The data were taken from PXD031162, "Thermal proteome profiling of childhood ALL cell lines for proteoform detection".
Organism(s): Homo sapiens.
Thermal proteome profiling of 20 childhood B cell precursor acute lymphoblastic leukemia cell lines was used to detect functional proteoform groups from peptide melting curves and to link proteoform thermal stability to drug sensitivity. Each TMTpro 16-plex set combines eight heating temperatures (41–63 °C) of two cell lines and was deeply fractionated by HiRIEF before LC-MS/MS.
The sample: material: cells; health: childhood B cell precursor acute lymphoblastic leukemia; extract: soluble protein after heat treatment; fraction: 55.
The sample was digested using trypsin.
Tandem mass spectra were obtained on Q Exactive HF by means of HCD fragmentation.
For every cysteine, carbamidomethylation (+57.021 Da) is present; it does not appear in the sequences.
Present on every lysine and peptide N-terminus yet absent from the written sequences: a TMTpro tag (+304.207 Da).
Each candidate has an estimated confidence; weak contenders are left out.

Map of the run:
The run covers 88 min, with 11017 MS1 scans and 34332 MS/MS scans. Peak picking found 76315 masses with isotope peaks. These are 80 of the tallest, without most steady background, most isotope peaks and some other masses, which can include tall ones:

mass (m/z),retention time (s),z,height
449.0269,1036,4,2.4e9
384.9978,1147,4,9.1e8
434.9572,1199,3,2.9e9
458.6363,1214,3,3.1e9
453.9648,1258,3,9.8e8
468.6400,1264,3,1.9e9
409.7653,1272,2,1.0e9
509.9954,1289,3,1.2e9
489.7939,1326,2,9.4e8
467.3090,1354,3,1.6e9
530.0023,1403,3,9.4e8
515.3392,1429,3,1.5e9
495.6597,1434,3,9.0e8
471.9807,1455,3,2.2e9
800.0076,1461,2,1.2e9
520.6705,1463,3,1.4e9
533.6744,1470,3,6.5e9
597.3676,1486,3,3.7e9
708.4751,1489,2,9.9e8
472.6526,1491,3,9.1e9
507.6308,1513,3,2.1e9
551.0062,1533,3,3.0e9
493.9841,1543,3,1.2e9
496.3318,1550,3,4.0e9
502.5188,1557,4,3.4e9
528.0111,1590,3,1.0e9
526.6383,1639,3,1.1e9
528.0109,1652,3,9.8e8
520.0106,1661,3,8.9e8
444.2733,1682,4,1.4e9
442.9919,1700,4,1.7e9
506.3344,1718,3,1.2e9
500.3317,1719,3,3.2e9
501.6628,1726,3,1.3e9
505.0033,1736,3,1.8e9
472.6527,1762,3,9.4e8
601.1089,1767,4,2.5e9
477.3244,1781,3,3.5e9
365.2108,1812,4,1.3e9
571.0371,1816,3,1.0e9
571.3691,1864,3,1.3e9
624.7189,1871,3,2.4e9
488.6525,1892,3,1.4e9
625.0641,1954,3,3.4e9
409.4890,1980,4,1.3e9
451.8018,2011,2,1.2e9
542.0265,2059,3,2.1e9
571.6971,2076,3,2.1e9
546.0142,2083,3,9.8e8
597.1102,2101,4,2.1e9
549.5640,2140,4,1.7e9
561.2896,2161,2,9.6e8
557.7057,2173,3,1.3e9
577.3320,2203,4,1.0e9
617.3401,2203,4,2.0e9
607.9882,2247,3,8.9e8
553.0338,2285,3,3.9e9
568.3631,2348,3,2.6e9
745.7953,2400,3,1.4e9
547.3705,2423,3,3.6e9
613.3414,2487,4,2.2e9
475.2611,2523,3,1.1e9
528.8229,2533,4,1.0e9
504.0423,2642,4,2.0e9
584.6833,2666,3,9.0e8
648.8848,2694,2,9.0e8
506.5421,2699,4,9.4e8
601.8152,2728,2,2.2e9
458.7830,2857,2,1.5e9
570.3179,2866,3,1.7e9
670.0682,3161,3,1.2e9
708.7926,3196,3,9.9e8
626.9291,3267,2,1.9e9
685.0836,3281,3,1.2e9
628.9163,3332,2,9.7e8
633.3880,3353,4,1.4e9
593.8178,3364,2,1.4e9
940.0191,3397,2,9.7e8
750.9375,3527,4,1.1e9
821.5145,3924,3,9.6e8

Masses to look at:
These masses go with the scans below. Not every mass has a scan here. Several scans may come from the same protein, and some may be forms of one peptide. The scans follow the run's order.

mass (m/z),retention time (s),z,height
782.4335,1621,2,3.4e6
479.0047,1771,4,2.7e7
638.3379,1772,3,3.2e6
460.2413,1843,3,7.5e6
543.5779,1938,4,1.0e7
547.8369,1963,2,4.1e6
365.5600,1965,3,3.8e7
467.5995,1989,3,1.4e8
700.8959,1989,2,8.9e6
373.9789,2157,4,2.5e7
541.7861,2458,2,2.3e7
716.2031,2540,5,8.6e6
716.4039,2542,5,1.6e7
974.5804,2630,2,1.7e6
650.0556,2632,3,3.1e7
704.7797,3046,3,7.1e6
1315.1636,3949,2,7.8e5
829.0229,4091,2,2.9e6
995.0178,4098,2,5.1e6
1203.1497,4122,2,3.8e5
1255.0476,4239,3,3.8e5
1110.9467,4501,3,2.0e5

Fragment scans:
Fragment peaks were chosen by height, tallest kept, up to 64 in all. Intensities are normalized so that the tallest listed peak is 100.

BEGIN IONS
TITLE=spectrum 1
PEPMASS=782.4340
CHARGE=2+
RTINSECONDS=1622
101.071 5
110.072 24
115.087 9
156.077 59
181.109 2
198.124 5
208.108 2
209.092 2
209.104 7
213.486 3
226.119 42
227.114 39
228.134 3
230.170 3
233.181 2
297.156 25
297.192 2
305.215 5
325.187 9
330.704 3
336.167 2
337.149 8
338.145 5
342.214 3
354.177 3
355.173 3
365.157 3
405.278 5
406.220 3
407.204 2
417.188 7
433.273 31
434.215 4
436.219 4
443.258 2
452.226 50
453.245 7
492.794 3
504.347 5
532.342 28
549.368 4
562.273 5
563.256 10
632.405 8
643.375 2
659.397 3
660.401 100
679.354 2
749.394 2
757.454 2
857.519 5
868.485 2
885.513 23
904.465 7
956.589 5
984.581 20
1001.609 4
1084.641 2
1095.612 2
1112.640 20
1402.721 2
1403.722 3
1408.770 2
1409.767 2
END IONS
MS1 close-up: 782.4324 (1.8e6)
Top hit: QVQPQVQPQAH
How sure: 0.99
Not ruled out: -
Source protein: Cip1-interacting zinc finger protein (CIZ1, Q9ULV3)
Peak annotations: 101.071: immonium Q, 110.072: immonium H, 156.077: y1, 198.124: QP-CO internal, 209.104: y2-H2O, 226.119: QP internal, 227.114: y2, 228.134: VQ internal, 297.156: PQA internal, 305.215: whole tag, 325.187: VQP internal, 338.145: y3-NH3, 354.177: QPQ internal, 355.173: y3, 405.278: a1, 433.273: b1, 434.215: y4-H2O, 452.226: y4, 453.245: VQPQ internal, 504.347: a2, 532.342: b2, 563.256: y5-NH3, 632.405: a3, 643.375: b3-NH3, 660.401: b3, 679.354: y6, 757.454: b4, 857.519: a5, 868.485: b5-NH3, 885.513: b5, 904.465: y8, 956.589: a6, 984.581: b6, 1084.641: a7, 1095.612: b7-NH3, 1112.640: b7

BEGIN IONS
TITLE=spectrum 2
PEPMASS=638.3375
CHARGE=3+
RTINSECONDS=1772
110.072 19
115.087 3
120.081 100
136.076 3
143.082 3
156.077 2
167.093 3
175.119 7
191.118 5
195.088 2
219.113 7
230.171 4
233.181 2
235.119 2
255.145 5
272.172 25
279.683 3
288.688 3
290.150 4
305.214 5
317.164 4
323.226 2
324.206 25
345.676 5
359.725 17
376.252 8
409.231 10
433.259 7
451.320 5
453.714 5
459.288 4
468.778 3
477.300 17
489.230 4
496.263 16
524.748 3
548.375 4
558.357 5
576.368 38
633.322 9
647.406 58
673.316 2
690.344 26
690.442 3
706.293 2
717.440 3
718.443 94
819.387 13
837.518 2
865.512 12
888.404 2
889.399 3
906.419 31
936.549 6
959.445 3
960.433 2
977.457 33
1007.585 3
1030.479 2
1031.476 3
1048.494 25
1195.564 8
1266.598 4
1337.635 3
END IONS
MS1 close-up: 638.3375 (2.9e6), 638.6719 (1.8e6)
Top hit: ATVAAFAASEGHSHPR
How sure: 0.99
Not ruled out: -
Source protein: Protein lin-7 homolog A (LIN7A, O14910) (or a close relative)
Peak annotations: 110.072: immonium H, 115.087: AA-CO internal, 120.081: immonium F, 143.082: AA internal, 167.093: GH-CO internal, 175.119: y1, 191.118: AF-CO internal, 195.088: GH internal, 219.113: AF internal, 235.119: HP internal, 255.145: y2-NH3, 272.172: y2, 290.150: AAF internal, 305.214: whole tag, 317.164: y5++, 345.676: y6++, 376.252: b1, 409.231: y3, 453.714: y8++, 459.288: b2-H2O, 477.300: b2, 489.230: y9++, 496.263: y4, 524.748: y10++, 548.375: a3, 558.357: b3-H2O, 576.368: b3, 633.322: y5, 647.406: b4, 673.316: y6-NH3, 690.344: y6, 718.443: b5, 819.387: y7, 837.518: a6, 865.512: b6, 888.404: y8-H2O, 889.399: y8-NH3, 906.419: y8, 936.549: b7, 959.445: y9-H2O, 960.433: y9-NH3, 977.457: y9, 1007.585: b8, 1030.479: y10-H2O, 1031.476: y10-NH3, 1048.494: y10, 1195.564: y11, 1266.598: y12, 1337.635: y13

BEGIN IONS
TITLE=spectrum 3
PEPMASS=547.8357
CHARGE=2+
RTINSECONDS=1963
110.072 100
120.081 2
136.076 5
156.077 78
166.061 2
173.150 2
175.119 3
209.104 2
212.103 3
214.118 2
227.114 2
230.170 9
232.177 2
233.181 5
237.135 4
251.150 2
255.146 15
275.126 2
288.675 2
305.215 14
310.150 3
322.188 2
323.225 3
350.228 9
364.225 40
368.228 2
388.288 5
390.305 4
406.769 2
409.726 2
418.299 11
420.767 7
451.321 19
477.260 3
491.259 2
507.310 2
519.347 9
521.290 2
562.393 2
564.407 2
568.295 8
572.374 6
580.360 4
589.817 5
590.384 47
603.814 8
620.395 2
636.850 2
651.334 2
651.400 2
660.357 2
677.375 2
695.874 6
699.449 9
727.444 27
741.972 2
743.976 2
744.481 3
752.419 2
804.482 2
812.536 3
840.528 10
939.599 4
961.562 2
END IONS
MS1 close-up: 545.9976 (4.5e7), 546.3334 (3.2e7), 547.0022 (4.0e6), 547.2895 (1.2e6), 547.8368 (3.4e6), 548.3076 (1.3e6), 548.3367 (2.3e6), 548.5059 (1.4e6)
Top hit: ITAHLVH
How sure: 0.98
Not ruled out: -
Source protein: 3-ketoacyl-CoA thiolase, mitochondrial (ACAA2, P42765)
Peak annotations: 110.072: immonium H, 156.077: y1, 209.104: AH internal, 237.135: y2-H2O, 251.150: HL internal, 255.146: y2, 305.215: whole tag, 310.150: TAH internal, 322.188: AHL internal, 364.225: b4++, 368.228: y3, 390.305: a1, 418.299: b1, 420.767: b5++, 519.347: b2, 562.393: a3, 572.374: b3-H2O, 590.384: b3, 677.375: y6, 699.449: a4, 727.444: b4, 812.536: a5, 840.528: b5, 939.599: b6

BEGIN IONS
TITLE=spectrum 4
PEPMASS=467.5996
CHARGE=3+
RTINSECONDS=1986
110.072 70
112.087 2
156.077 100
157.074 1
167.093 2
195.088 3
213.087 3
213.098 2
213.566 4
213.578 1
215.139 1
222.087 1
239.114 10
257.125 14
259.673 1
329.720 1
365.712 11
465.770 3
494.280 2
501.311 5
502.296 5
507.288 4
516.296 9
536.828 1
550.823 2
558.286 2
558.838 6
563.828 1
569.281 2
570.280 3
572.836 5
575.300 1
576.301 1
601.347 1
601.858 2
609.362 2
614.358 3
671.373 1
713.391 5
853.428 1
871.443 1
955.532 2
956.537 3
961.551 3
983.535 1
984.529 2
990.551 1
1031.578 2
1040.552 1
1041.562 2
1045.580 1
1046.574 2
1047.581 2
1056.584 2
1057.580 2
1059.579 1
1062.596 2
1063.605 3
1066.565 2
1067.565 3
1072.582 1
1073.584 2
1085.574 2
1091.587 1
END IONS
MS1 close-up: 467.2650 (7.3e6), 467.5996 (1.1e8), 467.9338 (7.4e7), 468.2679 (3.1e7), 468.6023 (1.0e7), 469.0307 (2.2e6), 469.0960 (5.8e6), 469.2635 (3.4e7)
Top hit: GRPDLSTLTH
How sure: 0.99
Not ruled out: -
Source protein: HIRA-interacting protein 3 (HIRIP3, Q9BW71)
Peak annotations: 110.072: immonium H, 112.087: immonium R-NH3, 156.077: y1, 213.087: PD internal, 215.139: TL internal, 239.114: y2-H2O, 257.125: y2, 259.673: b2++, 365.712: b4++, 465.770: b6++, 501.311: b2-NH3, 507.288: b7-H2O++, 516.296: b7++, 558.286: y5, 563.828: b8-H2O++, 572.836: b8++, 614.358: b9-H2O++, 671.373: y6, 713.391: b4-NH3, 1031.578: b7

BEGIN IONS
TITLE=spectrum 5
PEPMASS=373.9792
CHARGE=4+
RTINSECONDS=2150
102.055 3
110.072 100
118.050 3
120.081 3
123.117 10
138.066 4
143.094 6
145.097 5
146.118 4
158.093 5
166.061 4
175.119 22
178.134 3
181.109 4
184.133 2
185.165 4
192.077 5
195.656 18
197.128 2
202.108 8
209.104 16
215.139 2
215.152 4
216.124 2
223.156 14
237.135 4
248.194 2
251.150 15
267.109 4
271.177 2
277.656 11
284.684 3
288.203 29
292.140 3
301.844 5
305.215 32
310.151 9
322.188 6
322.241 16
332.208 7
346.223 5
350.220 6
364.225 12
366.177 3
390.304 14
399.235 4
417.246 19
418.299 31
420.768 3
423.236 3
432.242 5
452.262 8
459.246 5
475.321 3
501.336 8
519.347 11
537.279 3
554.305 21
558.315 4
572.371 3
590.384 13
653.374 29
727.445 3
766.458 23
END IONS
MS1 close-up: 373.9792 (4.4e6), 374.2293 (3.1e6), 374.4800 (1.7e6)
Against scan 3, the neutral mass is about 398.23 Da heavier. The peaks in common include scan 3's b1, b2, b3, b4, b4++ and b5++. Shifted by that mass: scan 3's y1 to 554.305 (y4 here), y2 to 653.374 (y5 here), y3 to 766.458 (y6 here).
Top hit: ITAHLVHELR
How sure: 0.99
Not ruled out: -
Source protein: 3-ketoacyl-CoA thiolase, mitochondrial (ACAA2, P42765)
Peak annotations: 102.055: immonium E, 110.072: immonium H, 158.093: y1-NH3, 175.119: y1, 181.109: AH-CO internal, 209.104: AH internal, 223.156: HL-CO internal, 237.135: VH internal, 251.150: HL internal, 267.109: HE internal, 271.177: y2-NH3, 277.656: y4++, 288.203: y2, 292.140: TAH-H2O internal, 301.844: y7+++, 305.215: whole tag, 310.151: TAH internal, 322.188: AHL internal, 350.220: HLV internal, 364.225: b4++, 366.177: VHE internal, 390.304: a1, 399.235: y3-H2O, 417.246: y3, 418.299: b1, 420.768: b5++, 423.236: TAHL internal, 452.262: y7++, 501.336: b2-H2O, 519.347: b2, 537.279: y4-NH3, 554.305: y4, 572.371: b3-H2O, 590.384: b3, 653.374: y5, 727.445: b4, 766.458: y6

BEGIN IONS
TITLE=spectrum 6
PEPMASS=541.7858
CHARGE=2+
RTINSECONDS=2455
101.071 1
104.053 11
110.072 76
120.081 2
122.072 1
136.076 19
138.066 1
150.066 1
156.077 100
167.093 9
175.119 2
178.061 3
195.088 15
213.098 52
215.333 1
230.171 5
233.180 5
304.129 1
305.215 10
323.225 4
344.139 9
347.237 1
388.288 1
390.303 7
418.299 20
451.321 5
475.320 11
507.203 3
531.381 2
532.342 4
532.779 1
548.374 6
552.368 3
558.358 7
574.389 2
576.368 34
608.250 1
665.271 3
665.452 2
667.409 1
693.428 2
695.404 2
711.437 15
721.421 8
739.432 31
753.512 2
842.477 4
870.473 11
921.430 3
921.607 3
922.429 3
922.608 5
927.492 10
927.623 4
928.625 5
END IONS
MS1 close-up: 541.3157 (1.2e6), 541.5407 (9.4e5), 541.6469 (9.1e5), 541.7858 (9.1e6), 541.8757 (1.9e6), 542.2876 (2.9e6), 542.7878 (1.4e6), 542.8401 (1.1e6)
Top hit: LGTYMGH
How sure: 0.99
Not ruled out: -
Source protein: Eukaryotic translation initiation factor 3 subunit I (EIF3I, Q13347)
Peak annotations: 104.053: immonium M, 110.072: immonium H, 136.076: immonium Y, 138.066: y1-H2O, 156.077: y1, 195.088: y2-H2O, 213.098: y2, 305.215: whole tag, 344.139: y3, 390.303: a1, 418.299: b1, 475.320: b2, 507.203: y4, 532.779: prec-H2O++, 548.374: a3, 558.358: b3-H2O, 576.368: b3, 608.250: y5, 665.271: y6, 711.437: a4, 721.421: b4-H2O, 739.432: b4, 842.477: a5, 870.473: b5, 927.492: b6

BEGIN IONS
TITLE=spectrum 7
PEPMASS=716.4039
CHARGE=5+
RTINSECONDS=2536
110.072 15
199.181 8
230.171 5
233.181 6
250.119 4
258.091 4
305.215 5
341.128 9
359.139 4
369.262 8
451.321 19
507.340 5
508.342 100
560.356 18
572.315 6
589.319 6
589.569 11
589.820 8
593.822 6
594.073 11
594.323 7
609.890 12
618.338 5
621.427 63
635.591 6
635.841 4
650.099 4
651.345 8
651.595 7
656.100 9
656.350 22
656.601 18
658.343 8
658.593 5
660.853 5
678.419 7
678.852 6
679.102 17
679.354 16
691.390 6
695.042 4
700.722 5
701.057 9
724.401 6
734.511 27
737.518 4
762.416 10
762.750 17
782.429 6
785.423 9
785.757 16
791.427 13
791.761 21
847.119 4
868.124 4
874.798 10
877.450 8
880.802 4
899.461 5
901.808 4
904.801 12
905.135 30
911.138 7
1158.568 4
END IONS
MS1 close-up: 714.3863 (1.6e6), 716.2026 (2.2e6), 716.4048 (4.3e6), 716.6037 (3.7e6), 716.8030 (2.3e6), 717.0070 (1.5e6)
Top hit: KPVGEVHSQFSTGHANSPCTIIIGK isolated at M+1
How sure: 0.98
Not ruled out: -
Source protein: Proliferation marker protein Ki-67 (MKI67, P46013)
Peak annotations: 110.072: immonium H, 258.091: PC internal, 305.215: whole tag, 341.128: PCT-H2O internal, 359.139: PCT internal, 369.262: b1++, 451.321: y1, 508.342: y2, 560.356: b5++, 609.890: b6++, 621.427: y3, 678.419: b7++, 700.722: b14+++, 701.057: b14+++ M+1, 724.401: b15+++, 734.511: y4, 737.518: b1, 762.416: b16+++, 762.750: b16+++ M+1, 791.427: b17+++, 791.761: b17+++ M+1

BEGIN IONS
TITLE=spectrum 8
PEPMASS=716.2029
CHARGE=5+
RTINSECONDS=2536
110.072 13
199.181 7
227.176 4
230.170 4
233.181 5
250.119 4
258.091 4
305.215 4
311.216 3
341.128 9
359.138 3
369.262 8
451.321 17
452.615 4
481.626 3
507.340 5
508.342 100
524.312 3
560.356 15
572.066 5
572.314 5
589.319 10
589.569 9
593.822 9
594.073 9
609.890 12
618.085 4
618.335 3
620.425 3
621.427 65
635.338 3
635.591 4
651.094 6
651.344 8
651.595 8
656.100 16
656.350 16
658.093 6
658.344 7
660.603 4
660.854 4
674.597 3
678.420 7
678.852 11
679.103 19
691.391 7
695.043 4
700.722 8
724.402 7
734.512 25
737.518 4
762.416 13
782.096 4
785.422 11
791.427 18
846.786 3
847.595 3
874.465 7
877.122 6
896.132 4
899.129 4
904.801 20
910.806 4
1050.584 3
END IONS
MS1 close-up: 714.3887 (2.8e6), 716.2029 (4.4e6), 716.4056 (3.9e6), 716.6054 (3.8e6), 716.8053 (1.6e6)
Top hit: KPVGEVHSQFSTGHANSPCTIIIGK
How sure: 0.99
Not ruled out: -
Source protein: Proliferation marker protein Ki-67 (MKI67, P46013)
Peak annotations: 110.072: immonium H, 199.181: II-CO internal, 227.176: II internal, 258.091: PC internal, 305.215: whole tag, 311.216: y3++, 341.128: PCT-H2O internal, 359.138: PCT internal, 369.262: b1++, 451.321: y1, 452.615: b7+++, 481.626: b8+++, 508.342: y2, 524.312: b9+++, 560.356: b5++, 609.890: b6++, 621.427: y3, 678.420: b7++, 700.722: b14+++, 724.402: b15+++, 734.512: y4, 737.518: b1, 762.416: b16+++, 791.427: b17+++, 847.595: y5, 877.122: b19+++, 910.806: b20+++, 1050.584: b14++

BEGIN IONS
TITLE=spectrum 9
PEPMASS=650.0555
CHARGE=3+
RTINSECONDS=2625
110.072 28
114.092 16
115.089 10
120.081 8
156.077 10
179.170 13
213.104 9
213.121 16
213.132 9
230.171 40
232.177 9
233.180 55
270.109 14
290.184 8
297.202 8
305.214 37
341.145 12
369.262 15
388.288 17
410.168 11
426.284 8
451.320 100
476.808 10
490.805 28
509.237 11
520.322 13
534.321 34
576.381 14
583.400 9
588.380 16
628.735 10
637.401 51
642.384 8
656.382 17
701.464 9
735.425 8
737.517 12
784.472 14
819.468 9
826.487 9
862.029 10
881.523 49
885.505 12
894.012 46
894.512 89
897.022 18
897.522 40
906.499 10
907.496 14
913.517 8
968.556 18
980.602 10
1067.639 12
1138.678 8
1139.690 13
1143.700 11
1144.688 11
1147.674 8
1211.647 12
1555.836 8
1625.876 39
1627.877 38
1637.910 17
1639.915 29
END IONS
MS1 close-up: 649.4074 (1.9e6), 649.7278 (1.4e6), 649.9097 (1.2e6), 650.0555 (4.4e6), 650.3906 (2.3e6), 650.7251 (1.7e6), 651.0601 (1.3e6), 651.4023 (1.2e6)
Top hit: KNESPFWK
How sure: 0.99
Not ruled out: -
Source protein: Proliferation marker protein Ki-67 (MKI67, P46013)
Peak annotations: 120.081: immonium F, 305.214: whole tag, 369.262: b1++, 426.284: b2++, 451.320: y1, 490.805: b3++, 534.321: b4++, 637.401: y2, 656.382: b6++, 737.517: b1, 784.472: y3, 881.523: y4, 968.556: y5, 980.602: b3, 1067.639: b4, 1211.647: y7

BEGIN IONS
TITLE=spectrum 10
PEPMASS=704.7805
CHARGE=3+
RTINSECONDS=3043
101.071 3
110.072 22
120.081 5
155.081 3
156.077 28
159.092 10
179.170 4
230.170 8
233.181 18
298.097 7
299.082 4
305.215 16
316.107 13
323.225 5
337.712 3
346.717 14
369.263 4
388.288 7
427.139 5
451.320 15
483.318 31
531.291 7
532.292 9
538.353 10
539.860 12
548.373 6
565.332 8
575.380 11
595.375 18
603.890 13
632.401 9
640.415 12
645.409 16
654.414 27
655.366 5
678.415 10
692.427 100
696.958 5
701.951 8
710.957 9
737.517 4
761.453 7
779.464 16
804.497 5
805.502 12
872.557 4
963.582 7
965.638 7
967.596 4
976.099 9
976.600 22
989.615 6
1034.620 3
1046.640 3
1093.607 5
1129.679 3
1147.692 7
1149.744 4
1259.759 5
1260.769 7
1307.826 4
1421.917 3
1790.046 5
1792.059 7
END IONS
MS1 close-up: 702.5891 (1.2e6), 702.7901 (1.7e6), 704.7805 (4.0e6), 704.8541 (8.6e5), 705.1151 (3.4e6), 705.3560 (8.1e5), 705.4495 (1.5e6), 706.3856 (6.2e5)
Top hit: KLDLAGTLPGSK
How sure: 0.99
Not ruled out: -
Source protein: Proliferation marker protein Ki-67 (MKI67, P46013)
Peak annotations: 155.081: PG internal, 305.215: whole tag, 337.712: y4-H2O++, 346.717: y4++, 369.263: b1++, 451.320: y1, 483.318: b3++, 538.353: y2, 539.860: b4++, 575.380: b5++, 595.375: y3, 603.890: b6++, 645.409: b7-H2O++, 654.414: b7++, 692.427: y4, 701.951: b8-H2O++, 710.957: b8++, 737.517: b1, 963.582: y7, 965.638: b3, 1034.620: y8, 1149.744: b5, 1307.826: b7

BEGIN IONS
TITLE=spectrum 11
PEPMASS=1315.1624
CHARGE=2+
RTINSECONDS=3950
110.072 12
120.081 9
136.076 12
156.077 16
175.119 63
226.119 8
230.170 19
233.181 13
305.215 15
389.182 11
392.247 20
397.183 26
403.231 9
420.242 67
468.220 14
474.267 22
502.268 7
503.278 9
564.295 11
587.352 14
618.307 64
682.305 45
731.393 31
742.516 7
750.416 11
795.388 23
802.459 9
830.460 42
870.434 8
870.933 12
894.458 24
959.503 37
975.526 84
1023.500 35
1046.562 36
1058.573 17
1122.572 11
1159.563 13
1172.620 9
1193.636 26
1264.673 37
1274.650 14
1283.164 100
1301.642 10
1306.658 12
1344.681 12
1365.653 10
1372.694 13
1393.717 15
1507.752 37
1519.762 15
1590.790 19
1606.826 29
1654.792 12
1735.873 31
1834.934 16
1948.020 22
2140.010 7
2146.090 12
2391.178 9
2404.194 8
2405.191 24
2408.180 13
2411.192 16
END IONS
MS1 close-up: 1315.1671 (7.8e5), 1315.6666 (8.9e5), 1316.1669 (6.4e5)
Top hit: DM[+15.9949]DLVEVNEAFAPQYLAVER
How sure: 0.99
Not ruled out: -
Source protein: 3-ketoacyl-CoA thiolase, mitochondrial (ACAA2, P42765)
Peak annotations: 120.081: immonium F, 136.076: immonium Y, 175.119: y1, 226.119: PQ internal, 305.215: whole tag, 389.182: PQY internal, 392.247: a1, 403.231: y3, 420.242: b1, 474.267: y4, 502.268: PQYL internal, 503.278: b2-CH4SO, 587.352: y5, 618.307: b3-CH4SO, 682.305: b3, 731.393: b4-CH4SO, 750.416: y6, 795.388: b4, 830.460: b5-CH4SO, 894.458: b5, 959.503: b6-CH4SO, 975.526: y8, 1023.500: b6, 1046.562: y9, 1058.573: b7-CH4SO, 1122.572: b7, 1172.620: b8-CH4SO, 1193.636: y10, 1264.673: y11, 1283.164: prec-CH4SO++, 1306.658: prec-NH3++, 1365.653: b9, 1372.694: b10-CH4SO, 1393.717: y12, 1507.752: y13, 1519.762: b11-CH4SO, 1590.790: b12-CH4SO, 1606.826: y14, 1654.792: b12, 1735.873: y15, 1834.934: y16, 1948.020: y17, 2146.090: y19-CH4SO

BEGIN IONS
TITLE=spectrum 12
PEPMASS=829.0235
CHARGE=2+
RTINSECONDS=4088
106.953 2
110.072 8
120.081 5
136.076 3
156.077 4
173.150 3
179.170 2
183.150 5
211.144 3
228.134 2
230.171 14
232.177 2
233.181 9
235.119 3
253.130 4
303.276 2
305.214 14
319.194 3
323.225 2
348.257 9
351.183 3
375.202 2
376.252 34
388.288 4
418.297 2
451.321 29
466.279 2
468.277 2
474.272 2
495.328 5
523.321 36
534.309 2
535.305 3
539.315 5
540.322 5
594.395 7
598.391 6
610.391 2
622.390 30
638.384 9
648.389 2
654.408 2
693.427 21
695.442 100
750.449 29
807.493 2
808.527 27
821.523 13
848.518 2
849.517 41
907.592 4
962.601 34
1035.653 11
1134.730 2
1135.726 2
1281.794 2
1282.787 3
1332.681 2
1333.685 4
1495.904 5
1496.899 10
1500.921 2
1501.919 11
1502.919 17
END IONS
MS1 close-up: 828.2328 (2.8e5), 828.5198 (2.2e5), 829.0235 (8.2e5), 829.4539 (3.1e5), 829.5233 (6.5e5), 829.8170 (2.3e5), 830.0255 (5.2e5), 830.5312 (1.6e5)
Top hit: AFVAGVLPFK
How sure: 0.99
Not ruled out: -
Source protein: RNA 3'-terminal phosphate cyclase (RTCA, O00442)
Peak annotations: 120.081: immonium F, 183.150: LP-CO internal, 211.144: LP internal, 228.134: VAG internal, 305.214: whole tag, 348.257: a1, 375.202: FVAG internal, 376.252: b1, 451.321: y1, 495.328: a2, 523.321: b2, 594.395: a3, 598.391: y2, 622.390: b3, 693.427: b4, 695.442: y3, 750.449: b5, 808.527: y4, 821.523: a6, 849.517: b6, 907.592: y5, 962.601: b7, 1035.653: y7, 1134.730: y8, 1135.726: y8 M+1, 1281.794: y9, 1282.787: y9 M+1

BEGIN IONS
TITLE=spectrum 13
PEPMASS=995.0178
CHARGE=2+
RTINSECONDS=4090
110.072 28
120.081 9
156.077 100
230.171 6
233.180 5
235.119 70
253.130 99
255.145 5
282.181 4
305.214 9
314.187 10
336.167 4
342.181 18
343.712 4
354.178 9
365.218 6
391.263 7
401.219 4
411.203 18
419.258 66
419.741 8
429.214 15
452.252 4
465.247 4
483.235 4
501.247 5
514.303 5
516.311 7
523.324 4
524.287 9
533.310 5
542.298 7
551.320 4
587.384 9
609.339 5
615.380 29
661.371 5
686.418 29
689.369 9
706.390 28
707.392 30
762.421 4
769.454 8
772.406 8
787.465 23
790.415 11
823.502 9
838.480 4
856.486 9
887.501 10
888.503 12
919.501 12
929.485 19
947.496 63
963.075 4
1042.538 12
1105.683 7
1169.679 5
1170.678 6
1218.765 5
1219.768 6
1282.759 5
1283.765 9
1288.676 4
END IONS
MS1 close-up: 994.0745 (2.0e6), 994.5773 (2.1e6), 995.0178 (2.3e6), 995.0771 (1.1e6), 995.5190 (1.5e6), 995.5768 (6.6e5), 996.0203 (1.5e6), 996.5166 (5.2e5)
Top hit: NPVATCPPFSLFTPH
How sure: 0.99
Not ruled out: -
Source protein: DDB1- and CUL4-associated factor 1 (DCAF1, Q9Y4B6)
Peak annotations: 110.072: immonium H, 120.081: immonium F, 156.077: y1, 235.119: y2-H2O, 253.130: y2, 305.214: whole tag, 336.167: y3-H2O, 342.181: PPF internal, 354.178: y3, 391.263: a1, 419.258: b1, 429.214: PPFS internal, 483.235: y4-H2O, 501.247: y4, 516.311: b2, 542.298: PPFSL internal, 587.384: a3, 615.380: b3, 686.418: b4, 689.369: PPFSLF internal, 769.454: b5-H2O, 787.465: b5, 919.501: a6, 929.485: b6-H2O, 947.496: b6, 1042.538: y9, 1288.676: b9

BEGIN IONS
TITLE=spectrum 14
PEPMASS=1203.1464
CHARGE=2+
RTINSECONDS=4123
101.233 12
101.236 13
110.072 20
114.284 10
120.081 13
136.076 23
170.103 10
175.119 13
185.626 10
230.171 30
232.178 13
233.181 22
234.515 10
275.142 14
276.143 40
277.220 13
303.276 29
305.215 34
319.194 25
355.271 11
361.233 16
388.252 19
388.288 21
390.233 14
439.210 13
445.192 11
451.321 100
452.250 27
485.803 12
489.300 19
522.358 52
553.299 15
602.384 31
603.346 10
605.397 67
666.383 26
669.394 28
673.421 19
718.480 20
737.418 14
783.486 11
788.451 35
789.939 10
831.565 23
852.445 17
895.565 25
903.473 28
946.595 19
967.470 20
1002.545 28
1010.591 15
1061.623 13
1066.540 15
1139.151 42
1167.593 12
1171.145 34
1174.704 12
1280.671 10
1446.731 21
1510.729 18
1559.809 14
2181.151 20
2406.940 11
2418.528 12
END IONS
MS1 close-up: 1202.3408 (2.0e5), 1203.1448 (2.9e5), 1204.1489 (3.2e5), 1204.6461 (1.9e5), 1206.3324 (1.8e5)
Top hit: M[+15.9949]TLADDVTLDDLIM[+15.9949]AK
How sure: 0.99
Not ruled out: -
Source protein: 26S proteasome regulatory subunit 4 (PSMC1, P62191)
Peak annotations: 305.215: whole tag, 445.192: TLDD internal, 451.321: y1, 452.250: b1, 489.300: b2-CH4SO, 522.358: y2, 553.299: b2, 602.384: b3-CH4SO, 605.397: y3-CH4SO, 666.383: b3, 669.394: y3, 673.421: b4-CH4SO, 718.480: y4-CH4SO, 737.418: b4, 788.451: b5-CH4SO, 831.565: y5-CH4SO, 852.445: b5, 895.565: y5, 903.473: b6-CH4SO, 946.595: y6-CH4SO, 967.470: b6, 1002.545: b7-CH4SO, 1010.591: y6, 1061.623: y7-CH4SO, 1066.540: b7, 1167.593: b8, 1171.145: prec-CH4SO++, 1174.704: y8-CH4SO, 1280.671: b9, 1446.731: b11-CH4SO, 1510.729: b11, 1559.809: b12-CH4SO

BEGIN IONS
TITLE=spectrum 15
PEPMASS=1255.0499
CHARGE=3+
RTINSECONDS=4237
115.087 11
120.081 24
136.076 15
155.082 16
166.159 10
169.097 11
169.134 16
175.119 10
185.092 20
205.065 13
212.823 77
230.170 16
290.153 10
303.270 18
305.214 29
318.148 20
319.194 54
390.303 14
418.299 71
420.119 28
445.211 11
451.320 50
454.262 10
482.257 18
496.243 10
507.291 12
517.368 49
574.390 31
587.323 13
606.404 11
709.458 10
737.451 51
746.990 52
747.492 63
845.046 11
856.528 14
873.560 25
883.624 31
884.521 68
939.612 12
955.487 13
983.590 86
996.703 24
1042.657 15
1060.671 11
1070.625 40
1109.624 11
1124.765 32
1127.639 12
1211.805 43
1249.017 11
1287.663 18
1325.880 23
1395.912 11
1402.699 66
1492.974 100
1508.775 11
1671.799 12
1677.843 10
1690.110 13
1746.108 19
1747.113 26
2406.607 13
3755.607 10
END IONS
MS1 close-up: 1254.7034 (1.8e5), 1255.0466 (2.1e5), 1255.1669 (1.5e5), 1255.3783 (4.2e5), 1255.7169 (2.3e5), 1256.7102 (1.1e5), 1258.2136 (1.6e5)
Top hit: IVGYFVSGCDPSIM[+15.9949]GIGPVPAISGALKK isolated at M+1
How sure: 0.98
Not ruled out: -
Source protein: 3-ketoacyl-CoA thiolase, mitochondrial (ACAA2, P42765)
Peak annotations: 120.081: immonium F, 136.076: immonium Y, 155.082: GP internal, 169.097: PA internal, 185.092: PS internal, 205.065: M[+15.9949]G internal, 305.214: whole tag, 318.148: IM[+15.9949]G internal, 390.303: a1, 418.299: b1, 420.119: SGCD internal, 445.211: PSIM[+15.9949] internal, 451.320: y1, 517.368: b2, 574.390: b3, 606.404: y6++, 709.458: a4, 737.451: b4, 746.990: y9++, 747.492: y9++ M+1, 845.046: y11++, 856.528: a5, 873.560: y12++, 883.624: y2, 884.521: b5, 983.590: b6, 996.703: y3, 1070.625: b7, 1109.624: b8-H2O, 1124.765: y5, 1127.639: b8, 1211.805: y6, 1287.663: b9, 1395.912: y8, 1402.699: b10, 1492.974: y9, 1746.108: y12, 1747.113: y12 M+1

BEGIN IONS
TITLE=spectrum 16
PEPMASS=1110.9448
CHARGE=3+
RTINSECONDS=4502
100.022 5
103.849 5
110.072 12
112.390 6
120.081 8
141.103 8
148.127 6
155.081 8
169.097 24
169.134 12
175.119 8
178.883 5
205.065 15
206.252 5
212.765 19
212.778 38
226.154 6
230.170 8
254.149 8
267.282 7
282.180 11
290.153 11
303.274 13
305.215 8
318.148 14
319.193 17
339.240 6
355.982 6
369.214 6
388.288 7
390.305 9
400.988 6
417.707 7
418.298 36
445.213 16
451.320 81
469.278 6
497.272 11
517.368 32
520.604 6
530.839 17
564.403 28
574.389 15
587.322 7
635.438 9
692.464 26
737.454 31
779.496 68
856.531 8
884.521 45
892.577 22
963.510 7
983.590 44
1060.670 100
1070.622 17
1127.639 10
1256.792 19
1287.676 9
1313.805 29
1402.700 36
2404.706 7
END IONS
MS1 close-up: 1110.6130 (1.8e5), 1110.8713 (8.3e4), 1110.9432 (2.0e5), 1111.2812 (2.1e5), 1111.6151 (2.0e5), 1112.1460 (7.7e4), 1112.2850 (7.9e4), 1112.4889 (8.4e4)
Top hit: IVGYFVSGCDPSIM[+15.9949]GIGPVPAISGALK isolated at M+1
How sure: 0.98
Not ruled out: -
Source protein: 3-ketoacyl-CoA thiolase, mitochondrial (ACAA2, P42765)
Peak annotations: 120.081: immonium F, 141.103: PA-CO internal, 155.081: GP internal, 169.097: PA internal, 205.065: M[+15.9949]G internal, 254.149: GPV internal, 282.180: PAI internal, 305.215: whole tag, 318.148: IM[+15.9949]G internal, 369.214: PAIS internal, 390.305: a1, 418.298: b1, 445.213: PSIM[+15.9949] internal, 451.320: y1, 497.272: PAISGA internal, 517.368: b2, 530.839: y8++, 564.403: y2, 574.389: b3, 635.438: y3, 692.464: y4, 737.454: b4, 779.496: y5, 856.531: a5, 884.521: b5, 892.577: y6, 983.590: b6, 1060.670: y8, 1070.622: b7, 1127.639: b8, 1256.792: y10, 1287.676: b9, 1313.805: y11, 1402.700: b10

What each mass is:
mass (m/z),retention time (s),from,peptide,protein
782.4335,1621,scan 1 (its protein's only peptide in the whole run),QVQPQVQPQAH,CIZ1 (rests on one peptide)
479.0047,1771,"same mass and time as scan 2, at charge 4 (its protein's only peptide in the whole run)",ATVAAFAASEGHSHPR,LIN7A (or a close relative) (rests on one peptide)
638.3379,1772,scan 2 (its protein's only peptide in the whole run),ATVAAFAASEGHSHPR,LIN7A (or a close relative) (rests on one peptide)
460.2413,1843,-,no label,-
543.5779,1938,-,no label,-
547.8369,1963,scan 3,ITAHLVH,ACAA2
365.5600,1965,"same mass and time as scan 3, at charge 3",ITAHLVH,ACAA2
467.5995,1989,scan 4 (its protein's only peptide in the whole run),GRPDLSTLTH,HIRIP3 (rests on one peptide)
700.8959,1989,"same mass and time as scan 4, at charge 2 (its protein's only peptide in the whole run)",GRPDLSTLTH,HIRIP3 (rests on one peptide)
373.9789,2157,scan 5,ITAHLVHELR,ACAA2
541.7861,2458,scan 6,LGTYMGH,EIF3I
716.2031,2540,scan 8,KPVGEVHSQFSTGHANSPCTIIIGK,MKI67
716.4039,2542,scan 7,KPVGEVHSQFSTGHANSPCTIIIGK isolated at M+1,MKI67
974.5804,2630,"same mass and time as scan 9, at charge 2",KNESPFWK,MKI67
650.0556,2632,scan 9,KNESPFWK,MKI67
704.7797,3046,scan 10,KLDLAGTLPGSK,MKI67
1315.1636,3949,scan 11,DM[+15.9949]DLVEVNEAFAPQYLAVER,ACAA2
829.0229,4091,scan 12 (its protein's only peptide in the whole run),AFVAGVLPFK,RTCA (rests on one peptide)
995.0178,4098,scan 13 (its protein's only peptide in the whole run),NPVATCPPFSLFTPH,DCAF1 (rests on one peptide)
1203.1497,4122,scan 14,M[+15.9949]TLADDVTLDDLIM[+15.9949]AK,PSMC1
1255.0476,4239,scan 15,IVGYFVSGCDPSIM[+15.9949]GIGPVPAISGALKK isolated at M+1,ACAA2
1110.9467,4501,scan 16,IVGYFVSGCDPSIM[+15.9949]GIGPVPAISGALK isolated at M+1,ACAA2

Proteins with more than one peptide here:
- Scans 3, 5, 11, 15 and 16: 5 peptides of 3-ketoacyl-CoA thiolase, mitochondrial (ACAA2, P42765). These scans cover residues 279-306, 313-332 and 361-370 of its 397 residues.
- Scans 7, 8, 9 and 10: 3 peptides of Proliferation marker protein Ki-67 (MKI67, P46013). These scans cover residues 232-239, 697-721 and 1197-1208 of its 3256 residues.